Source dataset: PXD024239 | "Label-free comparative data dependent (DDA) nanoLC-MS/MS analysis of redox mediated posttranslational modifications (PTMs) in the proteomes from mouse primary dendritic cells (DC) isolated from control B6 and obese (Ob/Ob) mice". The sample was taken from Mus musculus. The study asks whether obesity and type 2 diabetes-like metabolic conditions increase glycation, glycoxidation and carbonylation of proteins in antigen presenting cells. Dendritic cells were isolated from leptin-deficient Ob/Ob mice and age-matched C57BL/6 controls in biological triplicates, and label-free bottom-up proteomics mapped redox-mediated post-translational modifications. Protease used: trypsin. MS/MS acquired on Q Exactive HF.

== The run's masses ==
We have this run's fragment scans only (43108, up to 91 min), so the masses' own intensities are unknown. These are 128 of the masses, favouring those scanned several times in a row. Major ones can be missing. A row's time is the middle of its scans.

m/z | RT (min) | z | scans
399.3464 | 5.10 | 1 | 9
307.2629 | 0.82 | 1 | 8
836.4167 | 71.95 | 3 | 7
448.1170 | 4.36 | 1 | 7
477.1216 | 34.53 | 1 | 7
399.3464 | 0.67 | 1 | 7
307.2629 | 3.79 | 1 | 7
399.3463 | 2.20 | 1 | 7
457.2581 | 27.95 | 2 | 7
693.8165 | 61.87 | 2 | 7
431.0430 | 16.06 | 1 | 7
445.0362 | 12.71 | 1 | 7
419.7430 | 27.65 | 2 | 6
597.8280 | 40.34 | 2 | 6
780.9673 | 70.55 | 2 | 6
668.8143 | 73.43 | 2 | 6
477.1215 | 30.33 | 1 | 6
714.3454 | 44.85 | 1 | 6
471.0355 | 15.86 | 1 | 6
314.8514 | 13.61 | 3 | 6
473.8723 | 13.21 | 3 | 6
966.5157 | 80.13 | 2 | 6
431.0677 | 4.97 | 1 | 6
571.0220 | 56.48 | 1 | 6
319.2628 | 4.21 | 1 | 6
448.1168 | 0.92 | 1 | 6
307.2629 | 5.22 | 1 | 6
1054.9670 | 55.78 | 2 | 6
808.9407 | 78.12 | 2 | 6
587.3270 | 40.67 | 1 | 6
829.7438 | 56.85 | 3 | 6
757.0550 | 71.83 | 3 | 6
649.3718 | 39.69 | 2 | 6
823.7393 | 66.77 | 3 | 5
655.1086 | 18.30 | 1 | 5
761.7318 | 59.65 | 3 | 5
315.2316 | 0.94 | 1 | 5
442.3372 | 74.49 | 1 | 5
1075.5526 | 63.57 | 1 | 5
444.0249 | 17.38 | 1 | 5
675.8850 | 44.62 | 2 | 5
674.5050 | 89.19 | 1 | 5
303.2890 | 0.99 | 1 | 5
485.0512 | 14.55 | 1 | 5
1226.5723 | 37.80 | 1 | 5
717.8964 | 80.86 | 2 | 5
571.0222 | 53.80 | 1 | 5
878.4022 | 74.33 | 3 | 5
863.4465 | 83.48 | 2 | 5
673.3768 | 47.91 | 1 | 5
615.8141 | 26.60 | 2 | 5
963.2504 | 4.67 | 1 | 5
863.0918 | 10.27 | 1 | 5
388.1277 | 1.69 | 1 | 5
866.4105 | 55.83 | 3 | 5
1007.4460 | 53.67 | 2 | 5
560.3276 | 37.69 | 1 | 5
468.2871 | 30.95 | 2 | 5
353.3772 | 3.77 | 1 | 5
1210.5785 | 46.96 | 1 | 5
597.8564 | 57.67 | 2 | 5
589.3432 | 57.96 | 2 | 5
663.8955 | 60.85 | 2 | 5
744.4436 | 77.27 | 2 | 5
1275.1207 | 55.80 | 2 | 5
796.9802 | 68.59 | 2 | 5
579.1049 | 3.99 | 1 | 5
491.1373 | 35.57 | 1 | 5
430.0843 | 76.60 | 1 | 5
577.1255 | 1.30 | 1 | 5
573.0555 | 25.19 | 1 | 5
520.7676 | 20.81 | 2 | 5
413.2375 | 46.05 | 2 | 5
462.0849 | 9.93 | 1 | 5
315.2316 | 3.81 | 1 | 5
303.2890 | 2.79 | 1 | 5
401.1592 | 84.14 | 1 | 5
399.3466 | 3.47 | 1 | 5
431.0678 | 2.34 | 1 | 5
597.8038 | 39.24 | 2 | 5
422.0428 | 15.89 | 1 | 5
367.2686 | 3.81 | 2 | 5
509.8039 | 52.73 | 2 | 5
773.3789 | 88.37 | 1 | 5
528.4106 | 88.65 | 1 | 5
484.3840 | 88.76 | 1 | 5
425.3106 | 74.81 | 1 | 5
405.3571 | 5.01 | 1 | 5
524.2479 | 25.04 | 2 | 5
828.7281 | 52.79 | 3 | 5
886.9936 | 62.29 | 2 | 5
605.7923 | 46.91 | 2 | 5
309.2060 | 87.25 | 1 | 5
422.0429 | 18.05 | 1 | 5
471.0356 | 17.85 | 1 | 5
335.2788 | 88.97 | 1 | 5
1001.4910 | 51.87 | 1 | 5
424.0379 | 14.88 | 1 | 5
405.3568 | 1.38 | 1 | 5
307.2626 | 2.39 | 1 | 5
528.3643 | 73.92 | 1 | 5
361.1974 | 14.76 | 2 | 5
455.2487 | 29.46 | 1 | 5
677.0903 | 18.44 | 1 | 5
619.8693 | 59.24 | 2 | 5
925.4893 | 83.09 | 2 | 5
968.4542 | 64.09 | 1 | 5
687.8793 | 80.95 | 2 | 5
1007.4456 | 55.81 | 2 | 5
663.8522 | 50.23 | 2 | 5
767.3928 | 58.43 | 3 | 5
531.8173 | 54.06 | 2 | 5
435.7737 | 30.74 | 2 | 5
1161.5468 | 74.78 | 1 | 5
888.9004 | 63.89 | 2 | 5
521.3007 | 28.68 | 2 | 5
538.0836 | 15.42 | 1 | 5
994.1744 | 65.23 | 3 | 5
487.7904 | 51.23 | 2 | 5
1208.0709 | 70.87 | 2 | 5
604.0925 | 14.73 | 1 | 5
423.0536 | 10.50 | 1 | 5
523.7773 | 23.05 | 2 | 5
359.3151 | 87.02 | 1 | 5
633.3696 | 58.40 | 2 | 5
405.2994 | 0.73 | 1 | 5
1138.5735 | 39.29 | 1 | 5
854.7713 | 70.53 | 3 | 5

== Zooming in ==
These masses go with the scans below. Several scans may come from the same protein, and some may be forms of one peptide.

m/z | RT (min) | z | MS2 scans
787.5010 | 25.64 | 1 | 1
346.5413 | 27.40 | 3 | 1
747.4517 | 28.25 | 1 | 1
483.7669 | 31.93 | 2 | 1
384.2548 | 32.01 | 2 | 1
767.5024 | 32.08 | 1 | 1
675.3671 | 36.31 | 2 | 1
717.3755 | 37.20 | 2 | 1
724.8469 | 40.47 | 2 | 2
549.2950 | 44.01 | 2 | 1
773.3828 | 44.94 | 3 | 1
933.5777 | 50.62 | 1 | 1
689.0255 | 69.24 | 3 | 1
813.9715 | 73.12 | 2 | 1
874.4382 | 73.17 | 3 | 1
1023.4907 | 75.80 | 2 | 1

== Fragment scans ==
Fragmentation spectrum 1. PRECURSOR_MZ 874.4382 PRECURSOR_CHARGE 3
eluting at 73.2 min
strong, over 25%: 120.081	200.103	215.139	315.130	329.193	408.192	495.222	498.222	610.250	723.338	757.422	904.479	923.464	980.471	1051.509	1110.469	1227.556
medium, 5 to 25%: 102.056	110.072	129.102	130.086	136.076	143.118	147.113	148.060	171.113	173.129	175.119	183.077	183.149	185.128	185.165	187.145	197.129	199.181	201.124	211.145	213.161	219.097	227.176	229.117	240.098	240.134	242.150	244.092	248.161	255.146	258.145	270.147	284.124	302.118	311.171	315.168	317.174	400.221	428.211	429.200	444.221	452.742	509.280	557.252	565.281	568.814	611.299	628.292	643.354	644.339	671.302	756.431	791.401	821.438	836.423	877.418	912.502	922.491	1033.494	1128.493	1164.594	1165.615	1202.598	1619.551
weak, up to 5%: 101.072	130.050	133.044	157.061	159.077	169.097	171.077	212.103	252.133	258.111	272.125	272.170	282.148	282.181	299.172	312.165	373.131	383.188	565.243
Peaks accounted for: {"147.113": "y1 +K", "248.161": "y2 +T", "408.192": "y3 +C[Carbamidomethyl]", "495.222": "y4 +S", "610.250": "y5 +D", "723.338": "y6 +L", "836.423": "y7 +L", "980.471": "y9 +GS", "1051.509": "y10 +A", "1164.594": "y11 +I", "200.103": "b2 +AQ", "315.130": "b3 +D", "428.211": "b4 +I", "557.252": "b5 +E", "628.292": "b6 +A", "129.102": "y1-18", "130.086": "y1-17", "1033.494": "y10-18", "1202.598": "y24-18^2+", "183.077": "b2-17", "1227.556": "b13-18", "400.221": "a4", "159.077": "internal GT", "173.129": "internal SL-28", "185.128": "internal IA", "185.165": "internal VI-28", "199.181": "internal II-28", "201.124": "internal SL", "213.161": "internal VI", "227.176": "internal II", "229.117": "internal DI", "240.098": "internal EAG-18", "240.134": "internal GSL-18", "242.150": "internal IAG", "244.092": "internal QD", "258.111": "internal EAG", "258.145": "internal GSL", "429.200": "internal DIEA", "101.072": "imm(Q)", "102.056": "imm(E)", "133.044": "imm(C(cam))"}
Candidates: {"AQDIEAGDGTTSVVIIAGSLLDSC[Carbamidomethyl]TK": "99%"}

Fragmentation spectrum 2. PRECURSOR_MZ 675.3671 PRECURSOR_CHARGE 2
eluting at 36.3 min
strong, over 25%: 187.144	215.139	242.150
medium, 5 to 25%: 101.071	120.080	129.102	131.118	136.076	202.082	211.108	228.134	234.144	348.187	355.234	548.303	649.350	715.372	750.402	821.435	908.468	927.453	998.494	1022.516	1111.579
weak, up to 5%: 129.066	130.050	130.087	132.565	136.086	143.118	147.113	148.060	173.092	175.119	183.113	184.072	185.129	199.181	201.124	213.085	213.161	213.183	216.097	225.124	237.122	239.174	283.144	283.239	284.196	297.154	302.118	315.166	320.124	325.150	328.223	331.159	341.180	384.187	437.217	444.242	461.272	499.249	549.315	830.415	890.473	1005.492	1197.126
Peaks accounted for: {"147.113": "y1 +K", "234.144": "y2 +S", "348.187": "y3 +N", "461.272": "y4 +L", "548.303": "y5 +S", "649.350": "y6 +T", "750.402": "y7 +T", "821.435": "y8 +A", "908.468": "y9 +S", "1022.516": "y10 +N", "215.139": "b2 +TL", "328.223": "b3 +L", "129.102": "y1-18", "130.087": "y1-17", "331.159": "y3-17", "444.242": "y4-17", "1005.492": "y10-17", "187.144": "a2", "173.092": "internal AT", "183.113": "internal SL-18", "184.072": "internal NS-18", "201.124": "internal SL", "202.082": "internal NS", "228.134": "internal LN", "297.154": "internal LNS-18", "315.166": "internal LNS"}
Candidates: {"TLLNSATTSLNSK": "99%"}

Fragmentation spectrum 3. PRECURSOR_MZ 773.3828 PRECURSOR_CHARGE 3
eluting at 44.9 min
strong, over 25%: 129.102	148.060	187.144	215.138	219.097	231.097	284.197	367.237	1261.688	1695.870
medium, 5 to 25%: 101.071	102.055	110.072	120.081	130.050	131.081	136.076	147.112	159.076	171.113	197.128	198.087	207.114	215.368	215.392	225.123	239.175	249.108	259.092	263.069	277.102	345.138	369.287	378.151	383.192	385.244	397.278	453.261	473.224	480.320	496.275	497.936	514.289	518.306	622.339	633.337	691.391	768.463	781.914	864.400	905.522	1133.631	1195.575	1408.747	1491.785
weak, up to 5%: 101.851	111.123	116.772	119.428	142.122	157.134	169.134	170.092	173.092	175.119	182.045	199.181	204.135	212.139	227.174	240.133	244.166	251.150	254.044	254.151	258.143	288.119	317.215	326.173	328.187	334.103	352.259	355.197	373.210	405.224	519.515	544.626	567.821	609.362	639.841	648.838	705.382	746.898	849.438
Peaks accounted for: {"148.060": "y1 +E", "219.097": "y2 +A", "215.138": "b2 +TI", "373.210": "b4 +GT", "768.463": "b8", "905.522": "b9 +H", "453.261": "b9^2+", "1133.631": "b11 +ID", "1261.688": "b12 +Q", "1408.747": "b13 +F", "1695.870": "b16 +TAD", "130.050": "y1-18", "288.119": "y3-18", "345.138": "y4-18", "197.128": "b2-18", "254.151": "b3-18", "355.197": "b4-18", "622.339": "b12-18^2+", "1491.785": "b14-18", "746.898": "b14-17^2+", "781.914": "b15-18^2+", "187.144": "a2", "244.166": "a3", "131.081": "internal GT-28", "159.076": "internal GT", "171.113": "internal IG", "173.092": "internal TA", "240.133": "internal LGS-18", "251.150": "internal HI", "258.143": "internal LGS", "263.069": "internal DM[Oxidation]", "405.224": "internal PVAH", "518.306": "internal PVAHI", "633.337": "internal PVAHID", "101.071": "imm(Q)", "102.055": "imm(E)", "110.072": "imm(H)", "120.081": "imm(F)"}
Candidates: {"TIGTKPVAHIDQFTADM[Oxidation]LGSAE": "90%"}

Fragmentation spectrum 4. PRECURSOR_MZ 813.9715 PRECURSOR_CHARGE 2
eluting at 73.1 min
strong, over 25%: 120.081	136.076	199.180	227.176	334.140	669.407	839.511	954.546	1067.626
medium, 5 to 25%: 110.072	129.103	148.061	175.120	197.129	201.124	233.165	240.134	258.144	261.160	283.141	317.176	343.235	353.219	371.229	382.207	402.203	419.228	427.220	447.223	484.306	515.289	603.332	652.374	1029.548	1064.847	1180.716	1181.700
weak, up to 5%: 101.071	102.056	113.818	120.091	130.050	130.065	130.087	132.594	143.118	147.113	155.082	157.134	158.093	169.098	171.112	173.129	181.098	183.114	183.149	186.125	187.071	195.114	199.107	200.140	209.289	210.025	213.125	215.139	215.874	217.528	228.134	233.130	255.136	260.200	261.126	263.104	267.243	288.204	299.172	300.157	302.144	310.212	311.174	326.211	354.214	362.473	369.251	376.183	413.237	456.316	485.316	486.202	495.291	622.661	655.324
Peaks accounted for: {"175.120": "y1 +R", "288.204": "y2 +I", "669.407": "y6", "839.511": "y8 +GI", "954.546": "y9 +D", "1067.626": "y10 +L", "1180.716": "y11 +L", "187.071": "b2 +AD", "334.140": "b3 +F", "447.223": "b4 +I", "158.093": "y1-17", "652.374": "y6-17", "419.228": "a4", "143.118": "internal GI-28", "169.098": "internal PA", "171.112": "internal GI", "199.180": "internal IL-28", "227.176": "internal IL", "233.165": "internal FI-28", "261.160": "internal FI", "263.104": "internal DF", "283.141": "internal PAN", "382.207": "internal PANV", "495.291": "internal PANVI", "120.081": "imm(F)"}
Candidates: {"ADFILLDGIPANVIR": "90%"}

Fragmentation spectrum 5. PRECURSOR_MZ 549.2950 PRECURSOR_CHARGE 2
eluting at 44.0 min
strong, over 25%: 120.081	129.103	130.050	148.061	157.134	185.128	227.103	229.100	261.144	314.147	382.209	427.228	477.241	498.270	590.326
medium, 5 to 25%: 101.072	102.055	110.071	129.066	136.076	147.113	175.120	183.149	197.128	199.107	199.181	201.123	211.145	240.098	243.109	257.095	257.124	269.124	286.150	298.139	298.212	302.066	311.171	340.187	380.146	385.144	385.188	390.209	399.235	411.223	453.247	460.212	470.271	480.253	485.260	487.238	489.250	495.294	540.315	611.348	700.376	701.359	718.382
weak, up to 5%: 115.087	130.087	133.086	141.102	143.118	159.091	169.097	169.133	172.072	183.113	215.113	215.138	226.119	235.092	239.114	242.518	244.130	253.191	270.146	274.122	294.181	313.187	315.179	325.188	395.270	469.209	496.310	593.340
Peaks accounted for: {"148.061": "y1 +E", "261.144": "y2 +I", "487.238": "y4 +PE", "185.128": "b2 +AL", "298.212": "b3 +I", "540.315": "b7", "611.348": "b8 +A", "130.050": "y1-18", "593.340": "b8-18", "157.134": "a2", "172.072": "internal GGG", "226.119": "internal GAP", "243.109": "internal AGGG", "298.139": "internal APE", "340.187": "internal PEI", "411.223": "internal APEI", "102.055": "imm(E)"}
Candidates: {"ALIAGGGAPEIE": "99%"}

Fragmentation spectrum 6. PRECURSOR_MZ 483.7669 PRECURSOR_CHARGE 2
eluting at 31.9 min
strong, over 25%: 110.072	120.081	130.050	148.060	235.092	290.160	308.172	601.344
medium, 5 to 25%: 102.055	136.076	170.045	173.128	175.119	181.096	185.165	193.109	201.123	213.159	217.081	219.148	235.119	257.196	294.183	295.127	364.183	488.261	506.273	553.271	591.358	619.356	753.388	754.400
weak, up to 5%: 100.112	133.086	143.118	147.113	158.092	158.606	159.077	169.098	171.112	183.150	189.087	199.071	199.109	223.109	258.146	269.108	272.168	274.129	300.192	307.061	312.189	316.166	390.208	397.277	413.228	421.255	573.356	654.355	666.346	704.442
Peaks accounted for: {"148.060": "y1 +E", "235.092": "y2 +S", "171.112": "b2 +GI", "308.172": "b3 +H", "506.273": "b5 +PT", "619.356": "b6 +I", "130.050": "y1-18", "217.081": "y2-18", "290.160": "b3-18", "488.261": "b5-18", "601.344": "b6-18", "143.118": "a2", "591.358": "a6", "173.128": "internal IS-28", "181.096": "internal PT-18", "199.109": "internal PT", "201.123": "internal IS", "235.119": "internal HP", "294.183": "internal PTI-18", "312.189": "internal PTI", "102.055": "imm(E)", "110.072": "imm(H)"}
Candidates: {"GIHPTIISE": "99%"}

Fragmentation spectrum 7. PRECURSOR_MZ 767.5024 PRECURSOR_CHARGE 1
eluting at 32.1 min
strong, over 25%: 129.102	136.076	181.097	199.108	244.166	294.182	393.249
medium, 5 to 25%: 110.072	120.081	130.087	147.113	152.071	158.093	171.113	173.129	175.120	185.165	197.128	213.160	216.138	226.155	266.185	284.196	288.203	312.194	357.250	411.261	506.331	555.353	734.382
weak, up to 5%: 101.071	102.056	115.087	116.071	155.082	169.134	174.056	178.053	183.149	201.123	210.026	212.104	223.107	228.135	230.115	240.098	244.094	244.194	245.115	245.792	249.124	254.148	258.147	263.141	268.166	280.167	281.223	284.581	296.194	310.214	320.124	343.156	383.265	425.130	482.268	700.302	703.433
Peaks accounted for: {"147.113": "y1 +K", "244.166": "y2 +P", "357.250": "y3 +I", "555.353": "y5 +PT", "213.160": "b2 +VL", "310.214": "b3 +P", "411.261": "b4 +T", "129.102": "y1-18", "226.155": "y2-18", "393.249": "b4-18", "506.331": "b5-18", "185.165": "a2", "383.265": "a4", "294.182": "internal LPT-18", "312.194": "internal LPT"}
Candidates: {"VLPTIPK": "98%"}

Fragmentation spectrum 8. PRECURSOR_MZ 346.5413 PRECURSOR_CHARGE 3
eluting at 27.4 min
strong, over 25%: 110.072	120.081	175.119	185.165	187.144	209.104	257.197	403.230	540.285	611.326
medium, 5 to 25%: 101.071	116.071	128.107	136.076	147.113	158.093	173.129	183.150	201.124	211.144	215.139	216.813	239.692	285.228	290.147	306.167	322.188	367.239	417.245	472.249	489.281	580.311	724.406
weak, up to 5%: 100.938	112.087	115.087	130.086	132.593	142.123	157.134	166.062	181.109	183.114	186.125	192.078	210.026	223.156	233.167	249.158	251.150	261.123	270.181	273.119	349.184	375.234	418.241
Peaks accounted for: {"175.119": "y1 +R", "290.147": "y2 +D", "403.230": "y3 +L", "540.285": "y4 +H", "611.326": "y5 +A", "306.167": "y5^2+", "724.406": "y6 +I", "158.093": "y1-17", "273.119": "y2-17", "185.165": "a2", "173.129": "internal VT-28", "181.109": "internal AH-28", "183.114": "internal VT-18", "187.144": "internal TI-28", "201.124": "internal VT", "209.104": "internal AH", "215.139": "internal TI", "223.156": "internal HL-28", "251.150": "internal HL", "322.188": "internal IAH", "110.072": "imm(H)", "112.087": "imm(R-17)"}
Candidates: {"IVTIAHLDR": "99%"}

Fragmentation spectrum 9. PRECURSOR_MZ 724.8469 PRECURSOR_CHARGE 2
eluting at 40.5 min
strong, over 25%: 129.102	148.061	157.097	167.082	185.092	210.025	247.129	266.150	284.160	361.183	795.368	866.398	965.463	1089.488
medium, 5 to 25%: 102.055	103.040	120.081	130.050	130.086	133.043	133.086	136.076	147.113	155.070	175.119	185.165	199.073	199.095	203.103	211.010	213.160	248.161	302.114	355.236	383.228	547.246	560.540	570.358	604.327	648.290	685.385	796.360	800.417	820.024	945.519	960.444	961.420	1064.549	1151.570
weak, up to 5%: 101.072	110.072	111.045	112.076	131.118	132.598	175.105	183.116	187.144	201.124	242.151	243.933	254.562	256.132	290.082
Peaks accounted for: {"148.061": "y1 +E", "247.129": "y2 +V", "570.358": "b6", "685.385": "b7 +D", "800.417": "b8 +D", "960.444": "b9 +C[Carbamidomethyl]", "1089.488": "b10 +E", "130.050": "y1-18", "102.055": "imm(E)", "133.043": "imm(C(cam))"}
Candidates: {"KLGGTIDDC[Carbamidomethyl]ELVE": "99%"}

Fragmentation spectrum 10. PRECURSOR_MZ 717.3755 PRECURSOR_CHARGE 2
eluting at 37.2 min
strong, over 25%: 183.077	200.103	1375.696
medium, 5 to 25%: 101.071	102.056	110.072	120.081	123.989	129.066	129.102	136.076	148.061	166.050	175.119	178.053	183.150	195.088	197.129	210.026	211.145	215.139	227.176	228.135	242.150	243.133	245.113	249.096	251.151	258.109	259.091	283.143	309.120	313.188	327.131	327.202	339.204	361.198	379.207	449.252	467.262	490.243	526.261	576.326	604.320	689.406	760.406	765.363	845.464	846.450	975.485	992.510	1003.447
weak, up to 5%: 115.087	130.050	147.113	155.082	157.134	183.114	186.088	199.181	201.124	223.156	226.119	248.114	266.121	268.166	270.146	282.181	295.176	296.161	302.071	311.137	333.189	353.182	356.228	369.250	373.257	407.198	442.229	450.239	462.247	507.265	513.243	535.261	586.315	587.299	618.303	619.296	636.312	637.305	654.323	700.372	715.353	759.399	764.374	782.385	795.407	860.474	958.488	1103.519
Peaks accounted for: {"148.061": "y1 +E", "526.261": "y4 +HLQ", "654.323": "y5 +Q", "782.385": "y6 +Q", "992.510": "y8 +PL", "200.103": "b2 +AQ", "313.188": "b3 +L", "442.229": "b4 +E", "130.050": "y1-18", "258.109": "y2-18", "259.091": "y2-17", "636.312": "y5-18", "637.305": "y5-17", "764.374": "y6-18", "765.363": "y6-17", "975.485": "y8-17", "183.077": "b2-17", "295.176": "b3-18", "296.161": "b3-17", "339.204": "internal PLQ", "379.207": "internal QHL", "467.262": "internal PLQQ", "507.265": "internal LQQH", "604.320": "internal PLQQH", "101.071": "imm(Q)", "102.056": "imm(E)", "110.072": "imm(H)"}
Candidates: {"AQLEPLQQHLQE": "99%"}

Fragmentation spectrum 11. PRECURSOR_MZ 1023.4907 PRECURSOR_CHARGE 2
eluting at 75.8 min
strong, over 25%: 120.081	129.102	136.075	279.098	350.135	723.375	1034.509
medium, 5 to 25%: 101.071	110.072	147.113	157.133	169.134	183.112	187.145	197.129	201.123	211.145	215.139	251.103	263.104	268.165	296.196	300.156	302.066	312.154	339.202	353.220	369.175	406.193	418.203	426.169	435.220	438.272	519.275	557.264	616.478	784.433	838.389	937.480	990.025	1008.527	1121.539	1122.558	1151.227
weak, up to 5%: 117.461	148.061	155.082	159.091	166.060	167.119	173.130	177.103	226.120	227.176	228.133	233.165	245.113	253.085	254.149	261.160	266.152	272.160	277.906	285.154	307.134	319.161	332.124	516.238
Peaks accounted for: {"147.113": "y1 +K", "319.161": "y3 +GD", "406.193": "y4 +S", "519.275": "y5 +L", "723.375": "y7 +GF", "838.389": "y8 +D", "1034.509": "y10 +PV", "1121.539": "y11 +S", "279.098": "b2 +YD", "350.135": "b3 +A", "129.102": "y1-18", "245.113": "y2-17", "332.124": "b3-18", "251.103": "a2", "169.134": "internal PV-28", "173.130": "internal SL-28", "183.112": "internal SL-18", "197.129": "internal PV", "201.123": "internal SL", "233.165": "internal IF-28", "261.160": "internal IF", "263.104": "internal FD", "300.156": "internal DAI", "312.154": "internal PVD", "369.175": "internal PVDG", "120.081": "imm(F)", "136.075": "imm(Y)"}
Candidates: {"YDAIFDSLSPVDGFLSGDK": "99%"}

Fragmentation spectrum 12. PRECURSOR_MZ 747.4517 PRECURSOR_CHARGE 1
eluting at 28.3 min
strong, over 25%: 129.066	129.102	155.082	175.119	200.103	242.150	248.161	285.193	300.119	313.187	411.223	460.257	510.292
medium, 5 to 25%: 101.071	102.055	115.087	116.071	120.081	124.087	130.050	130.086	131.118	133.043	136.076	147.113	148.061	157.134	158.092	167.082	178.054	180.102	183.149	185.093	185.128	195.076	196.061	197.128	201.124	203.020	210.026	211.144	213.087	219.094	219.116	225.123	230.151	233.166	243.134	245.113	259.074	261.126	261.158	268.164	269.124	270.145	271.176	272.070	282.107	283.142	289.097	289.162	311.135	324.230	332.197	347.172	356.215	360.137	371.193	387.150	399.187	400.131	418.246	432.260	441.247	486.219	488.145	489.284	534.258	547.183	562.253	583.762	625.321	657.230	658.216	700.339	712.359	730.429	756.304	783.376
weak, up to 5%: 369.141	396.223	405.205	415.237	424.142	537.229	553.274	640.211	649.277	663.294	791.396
Peaks accounted for: {"175.119": "y1 +R", "185.128": "b2 +AL", "242.150": "b3 +G", "313.187": "b4 +A", "489.284": "y4-17", "157.134": "a2", "285.193": "a4", "730.429": "prec-17", "332.197": "internal ALF", "120.081": "imm(F)"}
Candidates: {"ALGALFR": "90%", "ALGAFLR": "5%"}
These differ by one swap of neighbours.

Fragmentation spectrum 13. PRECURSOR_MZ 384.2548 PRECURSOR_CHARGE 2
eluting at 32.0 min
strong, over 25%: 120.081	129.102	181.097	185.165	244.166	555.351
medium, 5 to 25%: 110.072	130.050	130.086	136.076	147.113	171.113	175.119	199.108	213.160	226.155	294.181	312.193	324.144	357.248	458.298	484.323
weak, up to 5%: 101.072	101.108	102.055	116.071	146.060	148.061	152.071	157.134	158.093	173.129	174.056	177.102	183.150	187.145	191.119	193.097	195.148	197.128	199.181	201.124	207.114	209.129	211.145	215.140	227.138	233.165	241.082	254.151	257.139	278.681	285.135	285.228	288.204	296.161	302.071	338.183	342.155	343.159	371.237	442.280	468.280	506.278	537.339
Same neutral mass as scan 7, in a different charge state and at about the same time. The peaks in common include scan 7's b2, y1, y2, y3 and y5.
Peaks accounted for: {"147.113": "y1 +K", "244.166": "y2 +P", "357.248": "y3 +I", "458.298": "y4 +T", "555.351": "y5 +P", "213.160": "b2 +VL", "129.102": "y1-18", "130.086": "y1-17", "226.155": "y2-18", "227.138": "y2-17", "537.339": "y5-18", "195.148": "b2-18", "185.165": "a2", "171.113": "internal PT-28", "181.097": "internal PT-18", "183.150": "internal LP-28", "187.145": "internal TI-28", "197.128": "internal TI-18", "199.108": "internal PT", "211.145": "internal LP", "215.140": "internal TI", "294.181": "internal LPT-18", "312.193": "internal LPT", "101.108": "imm(K)"}
Candidates: {"VLPTIPK": "95%"}

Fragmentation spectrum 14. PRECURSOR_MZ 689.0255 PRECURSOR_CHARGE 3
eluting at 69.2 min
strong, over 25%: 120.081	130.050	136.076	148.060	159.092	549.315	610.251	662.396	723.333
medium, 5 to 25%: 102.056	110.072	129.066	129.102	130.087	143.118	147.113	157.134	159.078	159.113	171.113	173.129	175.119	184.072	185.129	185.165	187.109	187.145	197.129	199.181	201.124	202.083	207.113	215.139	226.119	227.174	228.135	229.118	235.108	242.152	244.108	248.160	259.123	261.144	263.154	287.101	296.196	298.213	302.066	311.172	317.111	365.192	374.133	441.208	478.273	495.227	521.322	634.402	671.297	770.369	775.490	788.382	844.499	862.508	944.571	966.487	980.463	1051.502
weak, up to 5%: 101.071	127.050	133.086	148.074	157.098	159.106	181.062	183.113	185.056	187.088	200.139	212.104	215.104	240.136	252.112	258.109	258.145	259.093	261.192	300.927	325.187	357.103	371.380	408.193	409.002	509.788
Relative to scan 1, the neutral mass is about 556.24 Da lighter. Recurring here: that scan's y1, y2, y3, y4, y5, y6, y9 and y10.
Peaks accounted for: {"147.113": "y1 +K", "248.160": "y2 +T", "408.193": "y3 +C[Carbamidomethyl]", "495.227": "y4 +S", "610.251": "y5 +D", "723.333": "y6 +L", "980.463": "y9 +GSL", "1051.502": "y10 +A", "129.066": "b2 +AG", "788.382": "b9", "129.102": "y1-18", "130.087": "y1-17", "671.297": "b8-18", "770.369": "b9-18", "101.071": "a2"}
Candidates: {"AGDGTTSVVIIAGSLLDSC[Carbamidomethyl]TK": "90%"}

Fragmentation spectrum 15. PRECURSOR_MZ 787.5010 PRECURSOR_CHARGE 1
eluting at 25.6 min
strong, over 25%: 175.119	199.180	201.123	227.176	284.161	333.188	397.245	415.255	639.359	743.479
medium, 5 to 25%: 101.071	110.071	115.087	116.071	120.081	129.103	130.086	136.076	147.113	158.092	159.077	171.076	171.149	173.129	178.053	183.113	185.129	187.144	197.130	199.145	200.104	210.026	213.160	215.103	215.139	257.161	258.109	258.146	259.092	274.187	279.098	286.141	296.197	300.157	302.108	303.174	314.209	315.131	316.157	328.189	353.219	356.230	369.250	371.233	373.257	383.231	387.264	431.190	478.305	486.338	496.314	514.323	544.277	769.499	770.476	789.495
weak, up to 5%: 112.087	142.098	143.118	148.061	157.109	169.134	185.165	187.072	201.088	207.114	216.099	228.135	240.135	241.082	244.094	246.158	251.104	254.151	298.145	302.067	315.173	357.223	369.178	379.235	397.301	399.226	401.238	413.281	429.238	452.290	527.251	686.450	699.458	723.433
Peaks accounted for: {"175.119": "y1 +R", "274.187": "y2 +V", "373.257": "y3 +V", "486.338": "y4 +I", "686.450": "y6 +VT", "201.123": "b2 +TV", "415.255": "b4 +TI", "514.323": "b5 +V", "157.109": "y1-18", "397.245": "b4-18", "496.314": "b5-18", "173.129": "a2", "769.499": "prec-18", "770.476": "prec-17", "296.197": "internal VTI-18", "314.209": "internal VTI", "112.087": "imm(R-17)"}
Candidates: {"TVTIVVR": "99%"}

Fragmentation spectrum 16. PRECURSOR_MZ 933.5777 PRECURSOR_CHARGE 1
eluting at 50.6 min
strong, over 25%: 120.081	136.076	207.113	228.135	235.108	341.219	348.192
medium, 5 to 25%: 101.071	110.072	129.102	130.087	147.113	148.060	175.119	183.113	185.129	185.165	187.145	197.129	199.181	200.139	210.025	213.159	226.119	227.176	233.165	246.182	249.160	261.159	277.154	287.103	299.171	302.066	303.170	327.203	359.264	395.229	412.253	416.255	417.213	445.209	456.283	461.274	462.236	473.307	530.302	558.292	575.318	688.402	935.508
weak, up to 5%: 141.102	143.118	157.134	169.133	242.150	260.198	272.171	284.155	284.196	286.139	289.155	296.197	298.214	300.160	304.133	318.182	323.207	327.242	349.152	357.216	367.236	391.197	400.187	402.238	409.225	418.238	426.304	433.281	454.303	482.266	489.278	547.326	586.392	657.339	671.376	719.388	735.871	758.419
Peaks accounted for: {"147.113": "y1 +K", "246.182": "y2 +V", "359.264": "y3 +L", "473.307": "y4 +N", "586.392": "y5 +L", "235.108": "b2 +AY", "348.192": "b3 +I", "461.274": "b4 +L", "575.318": "b5 +N", "688.402": "b6 +L", "129.102": "y1-18", "456.283": "y4-17", "558.292": "b5-17", "671.376": "b6-17", "207.113": "a2", "433.281": "a4", "547.326": "a5", "327.203": "internal NLV", "341.219": "internal ILN", "454.303": "internal ILNL", "136.076": "imm(Y)"}
Candidates: {"AYILNLVK": "99%"}

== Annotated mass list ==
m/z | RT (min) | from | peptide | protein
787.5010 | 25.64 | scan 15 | TVTIVVR | Cct4
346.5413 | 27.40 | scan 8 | IVTIAHLDR | Copb2
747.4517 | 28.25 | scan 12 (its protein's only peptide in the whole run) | ALGALFR | Mei1 (rests on one peptide)
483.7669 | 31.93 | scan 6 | GIHPTIISE | Cct4
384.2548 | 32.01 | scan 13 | VLPTIPK | Copb2
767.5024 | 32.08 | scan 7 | VLPTIPK | Copb2
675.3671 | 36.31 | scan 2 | TLLNSATTSLNSK | Cct4
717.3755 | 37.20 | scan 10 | AQLEPLQQHLQE | Eps15
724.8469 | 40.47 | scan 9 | KLGGTIDDC[Carbamidomethyl]ELVE | Cct4
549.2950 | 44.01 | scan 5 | ALIAGGGAPEIE | Cct4
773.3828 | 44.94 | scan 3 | TIGTKPVAHIDQFTADM[Oxidation]LGSAE | Cct4
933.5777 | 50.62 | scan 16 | AYILNLVK | Cct4
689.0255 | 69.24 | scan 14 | AGDGTTSVVIIAGSLLDSC[Carbamidomethyl]TK | Cct4
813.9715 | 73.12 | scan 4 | ADFILLDGIPANVIR | Alox12
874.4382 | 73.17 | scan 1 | AQDIEAGDGTTSVVIIAGSLLDSC[Carbamidomethyl]TK | Cct4
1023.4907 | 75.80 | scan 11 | YDAIFDSLSPVDGFLSGDK | Eps15

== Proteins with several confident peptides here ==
- Scans 1, 2, 3, 5, 6, 9, 14, 15 and 16: 9 peptides of T-complex protein 1 subunit delta (Cct4, P80315). These scans cover residues 97-122, 127-135, 162-174, 213-225, 281-288, 339-360, 385-391 and 420-431 of its 539 residues.
- Scans 7, 8 and 13: 2 peptides of Coatomer subunit beta' (Copb2, O55029). These scans cover residues 551-559 and 609-615 of its 905 residues.
- Scans 10 and 11: 2 peptides of Epidermal growth factor receptor substrate 15 (Eps15, P42567). These scans cover residues 132-150 and 473-484 of its 897 residues.